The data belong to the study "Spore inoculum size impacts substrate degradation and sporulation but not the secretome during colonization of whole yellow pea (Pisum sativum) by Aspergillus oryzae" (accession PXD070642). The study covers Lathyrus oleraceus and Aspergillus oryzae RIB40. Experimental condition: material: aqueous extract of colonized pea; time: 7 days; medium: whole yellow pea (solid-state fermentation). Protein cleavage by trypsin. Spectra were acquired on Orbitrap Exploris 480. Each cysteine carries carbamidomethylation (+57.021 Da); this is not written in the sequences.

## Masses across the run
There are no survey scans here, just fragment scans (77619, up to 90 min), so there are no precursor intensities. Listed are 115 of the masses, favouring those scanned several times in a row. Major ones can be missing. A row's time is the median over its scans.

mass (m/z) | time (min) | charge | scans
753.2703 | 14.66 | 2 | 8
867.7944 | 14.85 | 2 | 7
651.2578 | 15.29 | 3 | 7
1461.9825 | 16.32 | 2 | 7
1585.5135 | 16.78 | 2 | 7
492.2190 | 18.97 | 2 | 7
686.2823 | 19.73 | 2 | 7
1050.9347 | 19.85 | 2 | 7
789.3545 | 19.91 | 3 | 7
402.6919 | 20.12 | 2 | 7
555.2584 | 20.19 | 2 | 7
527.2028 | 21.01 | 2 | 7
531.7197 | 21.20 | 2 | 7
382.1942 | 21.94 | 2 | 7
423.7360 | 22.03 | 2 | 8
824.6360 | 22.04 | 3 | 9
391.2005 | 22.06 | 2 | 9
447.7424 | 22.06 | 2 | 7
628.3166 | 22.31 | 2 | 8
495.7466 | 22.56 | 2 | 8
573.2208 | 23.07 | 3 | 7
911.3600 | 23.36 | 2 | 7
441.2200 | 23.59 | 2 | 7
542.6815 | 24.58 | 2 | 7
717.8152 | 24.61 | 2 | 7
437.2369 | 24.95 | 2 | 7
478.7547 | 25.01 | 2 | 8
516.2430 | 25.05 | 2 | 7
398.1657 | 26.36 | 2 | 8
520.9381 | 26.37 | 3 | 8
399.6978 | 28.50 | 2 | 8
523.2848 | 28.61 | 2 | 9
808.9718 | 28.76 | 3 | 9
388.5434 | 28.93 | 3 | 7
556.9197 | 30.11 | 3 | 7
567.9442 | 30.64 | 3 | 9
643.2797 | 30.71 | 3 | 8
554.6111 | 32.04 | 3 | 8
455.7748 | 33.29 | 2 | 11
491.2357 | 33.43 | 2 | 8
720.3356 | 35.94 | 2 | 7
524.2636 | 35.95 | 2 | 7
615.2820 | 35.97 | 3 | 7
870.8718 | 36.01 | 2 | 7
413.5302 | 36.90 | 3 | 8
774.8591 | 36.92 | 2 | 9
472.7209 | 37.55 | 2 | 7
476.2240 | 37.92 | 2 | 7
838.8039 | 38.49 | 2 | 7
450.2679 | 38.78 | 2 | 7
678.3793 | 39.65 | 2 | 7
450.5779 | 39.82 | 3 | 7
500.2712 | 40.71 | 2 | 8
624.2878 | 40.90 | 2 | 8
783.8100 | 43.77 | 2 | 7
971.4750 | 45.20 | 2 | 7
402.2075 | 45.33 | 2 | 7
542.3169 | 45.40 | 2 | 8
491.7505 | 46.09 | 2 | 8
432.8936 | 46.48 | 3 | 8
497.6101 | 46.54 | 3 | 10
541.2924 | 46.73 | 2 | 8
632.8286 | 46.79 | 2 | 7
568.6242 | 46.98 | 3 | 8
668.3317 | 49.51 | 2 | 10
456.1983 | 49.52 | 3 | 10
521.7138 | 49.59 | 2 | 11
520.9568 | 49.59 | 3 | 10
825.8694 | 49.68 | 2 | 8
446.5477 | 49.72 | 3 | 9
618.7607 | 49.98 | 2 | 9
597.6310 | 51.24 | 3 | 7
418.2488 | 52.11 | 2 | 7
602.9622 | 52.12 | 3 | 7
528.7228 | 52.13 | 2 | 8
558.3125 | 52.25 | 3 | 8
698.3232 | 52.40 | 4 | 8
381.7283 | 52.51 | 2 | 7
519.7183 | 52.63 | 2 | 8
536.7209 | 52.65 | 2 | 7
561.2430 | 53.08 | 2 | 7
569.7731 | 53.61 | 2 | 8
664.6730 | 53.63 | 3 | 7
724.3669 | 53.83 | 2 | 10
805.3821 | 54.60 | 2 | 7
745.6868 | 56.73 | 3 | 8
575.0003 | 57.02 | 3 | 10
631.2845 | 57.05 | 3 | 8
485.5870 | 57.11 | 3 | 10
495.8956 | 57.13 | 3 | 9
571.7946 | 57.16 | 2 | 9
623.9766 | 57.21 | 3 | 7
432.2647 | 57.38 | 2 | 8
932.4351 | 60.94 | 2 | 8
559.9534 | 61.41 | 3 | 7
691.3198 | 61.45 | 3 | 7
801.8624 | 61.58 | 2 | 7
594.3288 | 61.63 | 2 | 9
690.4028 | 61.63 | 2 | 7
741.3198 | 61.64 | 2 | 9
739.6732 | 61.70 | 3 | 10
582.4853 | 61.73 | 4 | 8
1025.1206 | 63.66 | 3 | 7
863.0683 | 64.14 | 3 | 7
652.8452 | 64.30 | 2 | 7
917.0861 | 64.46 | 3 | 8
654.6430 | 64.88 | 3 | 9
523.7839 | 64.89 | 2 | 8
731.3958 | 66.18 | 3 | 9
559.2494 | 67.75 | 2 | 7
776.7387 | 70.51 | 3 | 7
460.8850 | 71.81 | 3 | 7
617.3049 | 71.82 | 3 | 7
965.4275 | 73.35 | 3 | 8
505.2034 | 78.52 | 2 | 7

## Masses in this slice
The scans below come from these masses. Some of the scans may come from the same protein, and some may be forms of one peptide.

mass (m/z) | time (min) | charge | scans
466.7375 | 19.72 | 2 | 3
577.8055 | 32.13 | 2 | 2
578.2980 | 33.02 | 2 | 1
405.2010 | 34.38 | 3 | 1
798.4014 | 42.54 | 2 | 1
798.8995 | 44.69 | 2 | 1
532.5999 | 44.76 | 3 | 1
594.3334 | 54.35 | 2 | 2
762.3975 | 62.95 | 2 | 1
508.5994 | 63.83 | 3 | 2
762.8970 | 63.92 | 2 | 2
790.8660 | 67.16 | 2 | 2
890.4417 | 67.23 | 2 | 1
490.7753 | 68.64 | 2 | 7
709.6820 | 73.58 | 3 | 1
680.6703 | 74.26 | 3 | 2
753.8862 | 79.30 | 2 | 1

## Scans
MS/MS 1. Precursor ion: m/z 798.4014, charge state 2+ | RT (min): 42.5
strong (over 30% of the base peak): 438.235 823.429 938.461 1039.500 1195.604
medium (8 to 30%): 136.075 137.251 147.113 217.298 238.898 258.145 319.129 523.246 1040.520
Matched peaks:
y1	147.11
y3	438.24
y7	823.43
y8	938.46
y9	1039.50
y11	1195.60
y2-NH3	258.15
Imm-Y	136.08
Putative IDs:
- ADLTGVTDGQSLYQK	0.90
Protein: DNA, SC111 (AO090701000579, Q2U842)

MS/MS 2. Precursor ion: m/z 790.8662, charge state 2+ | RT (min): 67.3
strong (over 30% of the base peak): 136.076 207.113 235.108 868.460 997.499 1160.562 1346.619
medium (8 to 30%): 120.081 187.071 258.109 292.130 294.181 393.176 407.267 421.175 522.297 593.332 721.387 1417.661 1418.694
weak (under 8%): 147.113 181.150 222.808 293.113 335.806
Matched peaks:
y1	147.11
y2	294.18
y3	407.27
y4	522.30
y5	593.33
y6	721.39
y7	868.46
y8	997.50
y9	1160.56
y11	1346.62
y12	1417.66
b2	235.11
b3	292.13
b4	421.18
a2	207.11
a4	393.18
internal GE	187.07
internal AGE	258.11
internal EY	293.11
Imm-F	120.08
Imm-Y	136.08
Putative IDs:
- YAGEYEFQADLFK	0.99
Protein: DNA, SC111 (AO090701000579, Q2U842)

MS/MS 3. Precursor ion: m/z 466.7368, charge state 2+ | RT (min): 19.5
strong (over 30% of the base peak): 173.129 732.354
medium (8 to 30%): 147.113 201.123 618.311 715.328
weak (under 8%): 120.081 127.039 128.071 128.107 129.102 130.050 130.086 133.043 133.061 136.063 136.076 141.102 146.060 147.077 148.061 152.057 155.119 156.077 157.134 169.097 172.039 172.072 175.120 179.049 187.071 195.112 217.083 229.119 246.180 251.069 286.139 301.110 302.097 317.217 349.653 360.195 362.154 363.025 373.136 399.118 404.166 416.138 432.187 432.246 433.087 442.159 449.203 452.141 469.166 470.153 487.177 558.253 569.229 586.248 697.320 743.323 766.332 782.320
Matched peaks:
y1	147.11
y2	246.18
y3	317.22
y4	432.25
y6	618.31
y7	732.35
b2	201.12
y1-H2O	129.10
y1-NH3	130.09
y7-NH3	715.33
a2	173.13
internal NG	172.07
internal GE	187.07
internal DAV	286.14
internal GED	302.10
internal GEDA	373.14
internal NGED	416.14
Putative IDs:
- SINGEDAVK	0.99
Protein: DNA, SC111 (AO090701000579, Q2U842)

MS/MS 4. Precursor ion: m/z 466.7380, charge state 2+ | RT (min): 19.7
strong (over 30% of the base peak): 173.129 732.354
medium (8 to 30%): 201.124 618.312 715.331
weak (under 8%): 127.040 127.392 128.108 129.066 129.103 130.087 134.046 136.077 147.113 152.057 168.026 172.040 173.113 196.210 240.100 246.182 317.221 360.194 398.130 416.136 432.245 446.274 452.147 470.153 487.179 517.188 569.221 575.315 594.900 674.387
The same precursor as scan 3 and at about the same time. The peaks in common include that scan's b2, y1, y2, y3, y4, y6 and y7.
Matched peaks:
y1	147.11
y2	246.18
y3	317.22
y4	432.25
y6	618.31
y7	732.35
b2	201.12
y1-H2O	129.10
y1-NH3	130.09
y7-NH3	715.33
a2	173.13
Putative IDs:
- SINGEDAVK	0.99
Protein: DNA, SC111 (AO090701000579, Q2U842)

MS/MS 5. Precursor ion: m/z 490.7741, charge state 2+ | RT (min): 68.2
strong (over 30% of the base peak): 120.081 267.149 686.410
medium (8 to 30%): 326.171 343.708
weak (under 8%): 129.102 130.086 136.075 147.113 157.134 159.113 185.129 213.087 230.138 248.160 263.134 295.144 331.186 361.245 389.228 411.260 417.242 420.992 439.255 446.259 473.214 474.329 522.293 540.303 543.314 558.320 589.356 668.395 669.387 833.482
Matched peaks:
y1	147.11
y2	248.16
y3	361.25
y4	474.33
y5	589.36
y6	686.41
y6 2+	343.71
y7	833.48
y7 2+	417.24
b2	295.14
y1-H2O	129.10
y1-NH3	130.09
y6-H2O	668.40
y6-NH3	669.39
a2	267.15
internal PD	213.09
internal PDL	326.17
internal PDLL	439.26
internal PDLLT	540.30
Imm-F	120.08
Putative IDs:
- FFPDLLTK	0.99
Protein: DNA, SC111 (AO090701000579, Q2U842)

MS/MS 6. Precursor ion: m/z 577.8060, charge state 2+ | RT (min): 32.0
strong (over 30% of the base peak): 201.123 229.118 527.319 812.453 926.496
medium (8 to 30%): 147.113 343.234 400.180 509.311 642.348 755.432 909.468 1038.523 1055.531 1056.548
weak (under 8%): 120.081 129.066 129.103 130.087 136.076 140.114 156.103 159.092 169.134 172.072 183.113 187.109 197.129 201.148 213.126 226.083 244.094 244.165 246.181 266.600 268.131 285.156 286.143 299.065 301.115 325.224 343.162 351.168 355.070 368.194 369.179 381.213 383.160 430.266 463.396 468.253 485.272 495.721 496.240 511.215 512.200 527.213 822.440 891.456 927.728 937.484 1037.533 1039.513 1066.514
Matched peaks:
y1	147.11
y2	246.18
y3	343.23
y4	430.27
y5	527.32
y6	642.35
y7	755.43
y8	812.45
y9	926.50
y10	1055.53
b2	229.12
b3	343.16
b4	400.18
y1-H2O	129.10
y1-NH3	130.09
y3-H2O	325.22
y5-H2O	509.31
y9-NH3	909.47
y10-H2O	1037.53
y10-NH3	1038.52
b4-NH3	383.16
b5-NH3	496.24
a2	201.12
internal PV-CO	169.13
internal NG	172.07
internal PV	197.13
internal EN-H2O	226.08
internal EN	244.09
internal NGL	285.16
internal ENG	301.12
internal PSPV	381.21
Putative IDs:
- VENGLDPSPVK	0.99
Protein: DNA, SC111 (AO090701000579, Q2U842)

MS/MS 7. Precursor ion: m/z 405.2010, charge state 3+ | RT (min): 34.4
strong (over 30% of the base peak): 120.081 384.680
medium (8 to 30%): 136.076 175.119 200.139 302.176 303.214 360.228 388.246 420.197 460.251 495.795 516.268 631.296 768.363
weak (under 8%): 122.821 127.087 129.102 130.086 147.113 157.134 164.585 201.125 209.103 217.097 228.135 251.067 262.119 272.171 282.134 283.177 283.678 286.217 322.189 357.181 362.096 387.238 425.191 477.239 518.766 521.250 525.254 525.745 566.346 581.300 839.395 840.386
Matched peaks:
y1	175.12
y2	322.19
y4	516.27
y5	631.30
y6	768.36
y6 2+	384.68
y7	839.40
y7 2+	420.20
b2	262.12
y9-NH3 2+	525.25
internal NL-CO	200.14
internal AH	209.10
internal NL	228.14
Imm-F	120.08
Putative IDs:
- FNLAHDGHFR	0.99
Protein: DNA, SC111 (AO090701000579, Q2U842)

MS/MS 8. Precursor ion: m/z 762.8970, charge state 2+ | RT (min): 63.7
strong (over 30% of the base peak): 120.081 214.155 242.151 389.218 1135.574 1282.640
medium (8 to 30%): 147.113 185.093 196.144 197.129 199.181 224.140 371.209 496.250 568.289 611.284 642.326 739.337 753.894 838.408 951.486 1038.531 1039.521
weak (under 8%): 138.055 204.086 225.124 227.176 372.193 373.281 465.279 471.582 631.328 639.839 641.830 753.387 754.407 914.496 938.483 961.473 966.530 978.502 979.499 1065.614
Matched peaks:
y4	496.25
y5	611.28
y6	739.34
y7	838.41
y8	951.49
y9	1038.53
y10	1135.57
y10 2+	568.29
y11	1282.64
y11 2+	641.83
b2	242.15
b3	389.22
b2-H2O	224.14
b2-NH3	225.12
b3-H2O	371.21
b3-NH3	372.19
a2	214.16
precursor-H2O 2+	753.39
precursor-NH3 2+	753.89
internal PS	185.09
Imm-F	120.08
y11 2+ isotope	642.33
Putative IDs:
- QLFPSIVQDGYTR as its M+1 isotope	0.99
Protein: DNA, SC111 (AO090701000579, Q2U842)

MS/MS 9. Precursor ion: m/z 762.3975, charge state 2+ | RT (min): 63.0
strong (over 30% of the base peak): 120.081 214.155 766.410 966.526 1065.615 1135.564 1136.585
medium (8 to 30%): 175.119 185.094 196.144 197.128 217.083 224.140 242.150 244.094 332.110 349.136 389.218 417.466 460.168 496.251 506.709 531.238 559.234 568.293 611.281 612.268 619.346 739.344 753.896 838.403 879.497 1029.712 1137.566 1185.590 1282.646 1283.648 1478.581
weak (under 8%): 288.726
Matched peaks:
y1	175.12
y4	496.25
y5	611.28
y6	739.34
y7	838.40
y10	1135.56
y10 2+	568.29
y11	1282.65
b2	242.15
b3	389.22
b2-H2O	224.14
a2	214.16
precursor-NH3 2+	753.90
internal PS	185.09
internal QD	244.09
Imm-F	120.08
Putative IDs:
- QLFPSIVQDGYTR	0.99
Protein: DNA, SC111 (AO090701000579, Q2U842)
Probable co-eluting peptide: TDDQVSLFETTIR/2 at m/z 762.88, with b2 217.08, b3 332.11, b4 460.17, b5 559.23, y5 619.35, y6 766.41, y7 879.50, y8 966.53

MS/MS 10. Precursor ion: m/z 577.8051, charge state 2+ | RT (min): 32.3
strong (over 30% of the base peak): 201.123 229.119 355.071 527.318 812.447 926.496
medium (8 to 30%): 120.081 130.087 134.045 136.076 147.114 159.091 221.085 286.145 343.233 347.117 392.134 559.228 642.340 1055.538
Same precursor as scan 6 and at about the same time. Shared peaks include scan 6's b2, y1, y3, y5, y6, y8, y9 and y10.
Matched peaks:
y1	147.11
y3	343.23
y5	527.32
y6	642.34
y8	812.45
y9	926.50
y10	1055.54
b2	229.12
y1-NH3	130.09
a2	201.12
Putative IDs:
- VENGLDPSPVK	0.99
Protein: DNA, SC111 (AO090701000579, Q2U842)

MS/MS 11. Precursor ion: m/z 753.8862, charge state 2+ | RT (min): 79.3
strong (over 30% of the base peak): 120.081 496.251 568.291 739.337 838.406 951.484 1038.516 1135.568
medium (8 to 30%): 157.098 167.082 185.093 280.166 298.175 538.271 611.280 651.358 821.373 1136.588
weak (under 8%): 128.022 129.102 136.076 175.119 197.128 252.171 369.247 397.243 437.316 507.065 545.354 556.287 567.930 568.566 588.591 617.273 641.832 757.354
Against scan 9, this peptide measures about 17.02 Da lighter. Shared peaks include that scan's y1, y4, y5, y6, y7, y10 and y10 2+.
Matched peaks:
y1	175.12
y4	496.25
y5	611.28
y6	739.34
y7	838.41
y8	951.48
y9	1038.52
y10	1135.57
y10 2+	568.29
y11 2+	641.83
b5	556.29
y7-NH3	821.37
b5-H2O	538.27
b6-H2O	651.36
a2	197.13
internal PS-CO	157.10
internal PS-H2O	167.08
internal PS	185.09
internal PSI-H2O	280.17
internal PSI	298.18
internal PSIV	397.24
Imm-F	120.08
Imm-Y	136.08
Putative IDs:
- [Gln->pyro-Glu]-QLFPSIVQDGYTR	0.99
Protein: DNA, SC111 (AO090701000579, Q2U842)

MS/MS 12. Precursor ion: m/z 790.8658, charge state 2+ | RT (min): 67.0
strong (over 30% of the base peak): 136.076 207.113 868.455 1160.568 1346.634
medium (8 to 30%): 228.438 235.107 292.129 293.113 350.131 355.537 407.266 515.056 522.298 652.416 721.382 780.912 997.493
Same precursor as scan 2 and at about the same time. Shared peaks include that scan's b3, y3, y4, y6, y7, y8, y9 and y11.
Matched peaks:
y3	407.27
y4	522.30
y6	721.38
y7	868.46
y8	997.49
y9	1160.57
y11	1346.63
b2	235.11
b3	292.13
a2	207.11
internal EY	293.11
internal GEY	350.13
Imm-Y	136.08
Putative IDs:
- YAGEYEFQADLFK	0.99
Protein: DNA, SC111 (AO090701000579, Q2U842)

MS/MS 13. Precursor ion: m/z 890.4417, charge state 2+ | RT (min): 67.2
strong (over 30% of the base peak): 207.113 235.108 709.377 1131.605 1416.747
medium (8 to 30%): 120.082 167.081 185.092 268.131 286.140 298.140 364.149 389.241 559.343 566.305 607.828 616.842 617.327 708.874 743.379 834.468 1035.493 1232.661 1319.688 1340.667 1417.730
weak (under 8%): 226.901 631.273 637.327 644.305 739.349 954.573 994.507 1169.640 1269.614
Matched peaks:
y3	389.24
y5	559.34
y7	834.47
y10	1131.61
y10 2+	566.31
y11	1232.66
y11 2+	616.84
y12	1319.69
y13	1416.75
y13 2+	708.87
b2	235.11
b3	364.15
y11-H2O 2+	607.83
b6-H2O	631.27
a2	207.11
internal PS-H2O	167.08
internal PS	185.09
internal PST-H2O	268.13
internal PST	286.14
internal PAE	298.14
internal PAEFQA	644.31
Imm-F	120.08
y13 2+ isotope	709.38
Putative IDs:
- SFEPSTPAEFQAVLEK	0.99
Protein: DNA, SC111 (AO090701000579, Q2U842)

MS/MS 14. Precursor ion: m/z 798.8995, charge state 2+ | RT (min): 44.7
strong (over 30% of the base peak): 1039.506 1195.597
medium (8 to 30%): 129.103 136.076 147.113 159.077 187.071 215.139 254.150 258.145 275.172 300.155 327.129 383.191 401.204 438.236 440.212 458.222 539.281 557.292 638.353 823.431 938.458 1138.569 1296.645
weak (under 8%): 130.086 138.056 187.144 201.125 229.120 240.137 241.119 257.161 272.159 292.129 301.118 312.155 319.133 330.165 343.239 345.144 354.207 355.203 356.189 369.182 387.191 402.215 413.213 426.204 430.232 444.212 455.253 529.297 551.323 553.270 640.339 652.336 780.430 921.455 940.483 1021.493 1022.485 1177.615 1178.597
Matched peaks:
y1	147.11
y2	275.17
y3	438.24
y4	551.32
y5	638.35
y7	823.43
y8	938.46
y9	1039.51
y10	1138.57
y11	1195.60
y12	1296.65
b2	187.07
b3	300.16
b4	401.20
b5	458.22
b6	557.29
y1-H2O	129.10
y1-NH3	130.09
y2-H2O	257.16
y2-NH3	258.15
y9-H2O	1021.49
y9-NH3	1022.49
b4-H2O	383.19
b5-H2O	440.21
b6-H2O	539.28
a2	159.08
a3	272.16
a5	430.23
a6	529.30
internal LT-CO	187.14
internal VT	201.13
internal LT	215.14
internal DL	229.12
internal YQ	292.13
internal DLT-H2O	312.16
internal DLT	330.17
internal DLTG	387.19
Imm-Y	136.08
Putative IDs:
- ADLTGVTDGQSLYQK as its M+1 isotope	0.99
Protein: DNA, SC111 (AO090701000579, Q2U842)

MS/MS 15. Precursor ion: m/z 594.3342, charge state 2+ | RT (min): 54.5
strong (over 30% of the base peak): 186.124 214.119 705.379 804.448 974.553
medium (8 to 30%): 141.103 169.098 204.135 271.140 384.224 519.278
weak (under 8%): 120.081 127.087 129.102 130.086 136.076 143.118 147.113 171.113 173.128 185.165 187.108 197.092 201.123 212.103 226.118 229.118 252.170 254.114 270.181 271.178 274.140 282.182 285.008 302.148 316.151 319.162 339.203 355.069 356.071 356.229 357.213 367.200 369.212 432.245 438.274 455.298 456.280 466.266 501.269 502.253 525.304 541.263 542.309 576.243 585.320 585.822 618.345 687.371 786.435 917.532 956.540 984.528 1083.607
Matched peaks:
y1	147.11
y2	204.14
y3	319.16
y4	432.25
y5	519.28
y6	618.35
y7	705.38
y8	804.45
y9	917.53
y10	974.55
b2	214.12
b3	271.14
b4	384.22
b10	984.53
y1-H2O	129.10
y1-NH3	130.09
y2-NH3	187.11
y5-H2O	501.27
y5-NH3	502.25
y7-H2O	687.37
y8-H2O	786.44
y10-H2O	956.54
b2-NH3	197.09
b3-NH3	254.11
b4-NH3	367.20
b5-NH3	466.27
a2	186.12
a4	356.23
precursor-NH3 2+	585.82
internal GL-CO	143.12
internal GL	171.11
internal SL-CO	173.13
internal SL	201.12
internal LD	229.12
internal VGL	270.18
internal SVS	274.14
internal SLD	316.15
internal GLVS	357.21
Putative IDs:
- NVGLVSVSLDGK	0.99
Protein: DNA, SC111 (AO090701000579, Q2U842)

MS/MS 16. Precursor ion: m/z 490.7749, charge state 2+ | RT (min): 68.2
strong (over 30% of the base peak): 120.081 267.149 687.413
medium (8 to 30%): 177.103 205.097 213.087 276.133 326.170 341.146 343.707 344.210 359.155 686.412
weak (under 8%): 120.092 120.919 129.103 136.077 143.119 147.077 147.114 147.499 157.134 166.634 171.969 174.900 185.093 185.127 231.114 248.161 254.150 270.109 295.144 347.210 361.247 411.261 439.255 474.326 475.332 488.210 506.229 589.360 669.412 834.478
The same precursor as scan 5 and at about the same time. The peaks in common include that scan's b2, y1, y2, y3, y4, y5, y6 and y6 2+.
Matched peaks:
y1	147.11
y2	248.16
y3	361.25
y4	474.33
y5	589.36
y6	686.41
y6 2+	343.71
b2	295.14
y1-H2O	129.10
a2	267.15
internal PD-CO	185.09
internal PD	213.09
internal PDL	326.17
internal PDLL	439.26
Imm-F	120.08
Putative IDs:
- FFPDLLTK	0.99
Protein: DNA, SC111 (AO090701000579, Q2U842)

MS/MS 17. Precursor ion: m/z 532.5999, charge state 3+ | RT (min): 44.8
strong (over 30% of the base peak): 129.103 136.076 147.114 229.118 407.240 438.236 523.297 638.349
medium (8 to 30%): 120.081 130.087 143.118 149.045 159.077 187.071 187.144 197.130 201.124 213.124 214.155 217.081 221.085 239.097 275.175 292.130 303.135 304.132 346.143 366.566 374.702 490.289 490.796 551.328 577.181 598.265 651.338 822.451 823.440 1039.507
The same neutral mass as scan 1, at another charge, but 2 min later. Recurring here: that scan's y1, y3, y7 and y9.
Matched peaks:
y1	147.11
y2	275.18
y3	438.24
y4	551.33
y5	638.35
y7	823.44
y9	1039.51
b2	187.07
y1-H2O	129.10
y1-NH3	130.09
y6-H2O 2+	374.70
a2	159.08
Imm-Y	136.08
Putative IDs:
- ADLTGVTDGQSLYQK	0.99
Protein: DNA, SC111 (AO090701000579, Q2U842)

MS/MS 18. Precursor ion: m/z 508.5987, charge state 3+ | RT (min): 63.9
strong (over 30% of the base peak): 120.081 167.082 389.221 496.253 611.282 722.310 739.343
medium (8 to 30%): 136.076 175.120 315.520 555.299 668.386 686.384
The same neutral mass as scan 9, at another charge. Recurring here: scan 9's b3, y1, y4, y5 and y6.
Matched peaks:
y1	175.12
y4	496.25
y5	611.28
y6	739.34
b3	389.22
b6	686.38
y6-NH3	722.31
b5-H2O	555.30
b6-H2O	668.39
Imm-F	120.08
Imm-Y	136.08
Putative IDs:
- QLFPSIVQDGYTR	0.99
Protein: DNA, SC111 (AO090701000579, Q2U842)

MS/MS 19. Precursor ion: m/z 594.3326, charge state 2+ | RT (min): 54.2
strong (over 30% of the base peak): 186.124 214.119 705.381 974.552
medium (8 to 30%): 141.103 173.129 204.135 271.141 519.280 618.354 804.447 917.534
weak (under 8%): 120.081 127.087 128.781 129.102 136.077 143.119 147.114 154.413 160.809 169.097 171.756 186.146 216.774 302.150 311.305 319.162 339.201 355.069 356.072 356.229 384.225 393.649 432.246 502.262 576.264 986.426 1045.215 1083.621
The same precursor as scan 15 and at about the same time. The peaks in common include that scan's y3, y4, y5, y6, y7, y8, y9 and y10.
Matched peaks:
y1	147.11
y2	204.14
y3	319.16
y4	432.25
y5	519.28
y6	618.35
y7	705.38
y8	804.45
y9	917.53
y10	974.55
b2	214.12
b3	271.14
b4	384.23
y1-H2O	129.10
a2	186.12
a4	356.23
Putative IDs:
- NVGLVSVSLDGK	0.99
Protein: DNA, SC111 (AO090701000579, Q2U842)

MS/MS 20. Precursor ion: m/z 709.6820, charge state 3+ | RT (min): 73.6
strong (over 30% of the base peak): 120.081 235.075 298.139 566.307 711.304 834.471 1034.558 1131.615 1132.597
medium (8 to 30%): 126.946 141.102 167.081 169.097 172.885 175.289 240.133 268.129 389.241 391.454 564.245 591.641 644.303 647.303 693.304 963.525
Relative to scan 13, this peptide measures about 347.16 Da heavier. Shared peaks include that scan's y3, y7, y10 and y10 2+. Shifted by that mass: scan 13's b3 to 711.30 (b6 here).
Matched peaks:
y3	389.24
y7	834.47
y8	963.53
y9	1034.56
y10	1131.62
y10 2+	566.31
b2	235.08
b6	711.30
b5-H2O	564.25
b6-CH4SO	647.30
b6-H2O	693.30
internal PA-CO	141.10
internal PA	169.10
internal PAE	298.14
internal PAEFQA	644.30
Imm-F	120.08
Putative IDs:
- SM[Oxidation]LSFEPSTPAEFQAVLEK	0.90
Protein: DNA, SC111 (AO090701000579, Q2U842)

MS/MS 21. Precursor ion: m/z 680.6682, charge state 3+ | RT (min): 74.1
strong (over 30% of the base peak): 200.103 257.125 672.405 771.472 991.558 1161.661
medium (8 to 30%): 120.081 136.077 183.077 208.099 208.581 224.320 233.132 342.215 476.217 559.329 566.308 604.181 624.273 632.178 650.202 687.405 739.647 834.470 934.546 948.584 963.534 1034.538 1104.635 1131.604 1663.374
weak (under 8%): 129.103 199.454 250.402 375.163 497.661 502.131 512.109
Against scan 20, the neutral mass is about 87.04 Da lighter. The peaks in common include scan 20's y7, y8, y9, y10 and y10 2+. Shifted by that mass: scan 20's b6 to 624.27 (b5 here).
Matched peaks:
y6	687.41
y7	834.47
y8	963.53
y9	1034.54
y10	1131.60
y10 2+	566.31
b5	624.27
y1-H2O	129.10
a2	233.13
Imm-F	120.08
Putative IDs:
- M[Oxidation]LSFEPSTPAEFQAVLEK	0.90
Protein: DNA, SC111 (AO090701000579, Q2U842)

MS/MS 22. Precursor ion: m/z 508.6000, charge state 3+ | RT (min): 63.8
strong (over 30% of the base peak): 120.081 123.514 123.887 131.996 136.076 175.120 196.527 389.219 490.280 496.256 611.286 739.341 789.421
Same neutral mass as scan 9, at another charge. The peaks in common include that scan's b3, y1, y4, y5 and y6.
Matched peaks:
y1	175.12
y4	496.26
y5	611.29
y6	739.34
b3	389.22
Imm-F	120.08
Imm-Y	136.08
Putative IDs:
- QLFPSIVQDGYTR	0.90
Protein: DNA, SC111 (AO090701000579, Q2U842)

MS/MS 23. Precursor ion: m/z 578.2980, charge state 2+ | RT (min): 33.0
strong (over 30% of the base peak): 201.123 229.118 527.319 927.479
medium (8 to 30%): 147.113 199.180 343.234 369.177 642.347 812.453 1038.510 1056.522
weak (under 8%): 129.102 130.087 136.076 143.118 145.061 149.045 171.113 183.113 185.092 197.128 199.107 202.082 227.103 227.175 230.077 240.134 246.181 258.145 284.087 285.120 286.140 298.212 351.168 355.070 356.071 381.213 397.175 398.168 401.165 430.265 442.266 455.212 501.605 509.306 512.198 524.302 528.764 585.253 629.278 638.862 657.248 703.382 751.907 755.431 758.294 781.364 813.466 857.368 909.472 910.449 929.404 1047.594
Relative to scan 6, this peptide measures about 0.98 Da heavier. Recurring here: that scan's y1, y2, y3, y4, y5, y6, y7 and y8. Shifted by that mass: that scan's b4 to 401.17, y9 to 927.48, y10 to 1056.52.
Matched peaks:
y1	147.11
y2	246.18
y3	343.23
y4	430.27
y5	527.32
y6	642.35
y7	755.43
y8	812.45
y9	927.48
y10	1056.52
y10 2+	528.76
b2	229.12
b4	401.17
b6	629.28
y1-H2O	129.10
y1-NH3	130.09
y5-H2O	509.31
y9-H2O	909.47
y9-NH3	910.45
y10-H2O	1038.51
a2	201.12
internal GL-CO	143.12
internal GL	171.11
internal PS	185.09
internal PV	197.13
internal N[Deamidated]GL	286.14
internal PSPV	381.21
internal DPSP	397.18
Putative IDs:
- VEN[Deamidated]GLDPSPVK	0.99
Protein: DNA, SC111 (AO090701000579, Q2U842)

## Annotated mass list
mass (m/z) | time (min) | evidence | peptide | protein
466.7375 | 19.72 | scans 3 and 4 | SINGEDAVK | DNA, SC111 (Q2U842)
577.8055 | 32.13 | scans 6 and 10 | VENGLDPSPVK | DNA, SC111 (Q2U842)
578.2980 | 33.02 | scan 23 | VEN[Deamidated]GLDPSPVK | DNA, SC111 (Q2U842)
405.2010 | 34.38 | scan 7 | FNLAHDGHFR | DNA, SC111 (Q2U842)
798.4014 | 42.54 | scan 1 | ADLTGVTDGQSLYQK | DNA, SC111 (Q2U842)
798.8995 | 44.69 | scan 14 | ADLTGVTDGQSLYQK as its M+1 isotope | DNA, SC111 (Q2U842)
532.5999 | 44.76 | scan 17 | ADLTGVTDGQSLYQK | DNA, SC111 (Q2U842)
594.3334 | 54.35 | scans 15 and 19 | NVGLVSVSLDGK | DNA, SC111 (Q2U842)
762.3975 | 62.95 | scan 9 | QLFPSIVQDGYTR | DNA, SC111 (Q2U842)
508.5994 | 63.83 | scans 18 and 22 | QLFPSIVQDGYTR | DNA, SC111 (Q2U842)
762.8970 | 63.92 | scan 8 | QLFPSIVQDGYTR as its M+1 isotope | DNA, SC111 (Q2U842)
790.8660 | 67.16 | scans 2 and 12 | YAGEYEFQADLFK | DNA, SC111 (Q2U842)
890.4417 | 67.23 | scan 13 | SFEPSTPAEFQAVLEK | DNA, SC111 (Q2U842)
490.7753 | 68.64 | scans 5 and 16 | FFPDLLTK | DNA, SC111 (Q2U842)
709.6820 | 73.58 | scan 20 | SM[Oxidation]LSFEPSTPAEFQAVLEK | DNA, SC111 (Q2U842)
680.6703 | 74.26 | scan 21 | M[Oxidation]LSFEPSTPAEFQAVLEK | DNA, SC111 (Q2U842)
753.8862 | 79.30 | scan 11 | [Gln->pyro-Glu]-QLFPSIVQDGYTR | DNA, SC111 (Q2U842)

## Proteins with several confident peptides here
- Scans 1, 2, 3, 4, 5, 6, 7, 8, 9, 10, 11, 12, 13, 14, 15, 16, 17, 18, 19, 20, 21, 22 and 23: 11 peptides of DNA, SC111 (AO090701000579, Q2U842). These scans cover residues 124-136, 138-155, 162-173, 208-227, 300-314, 373-391 and 425-437 of its 752 residues.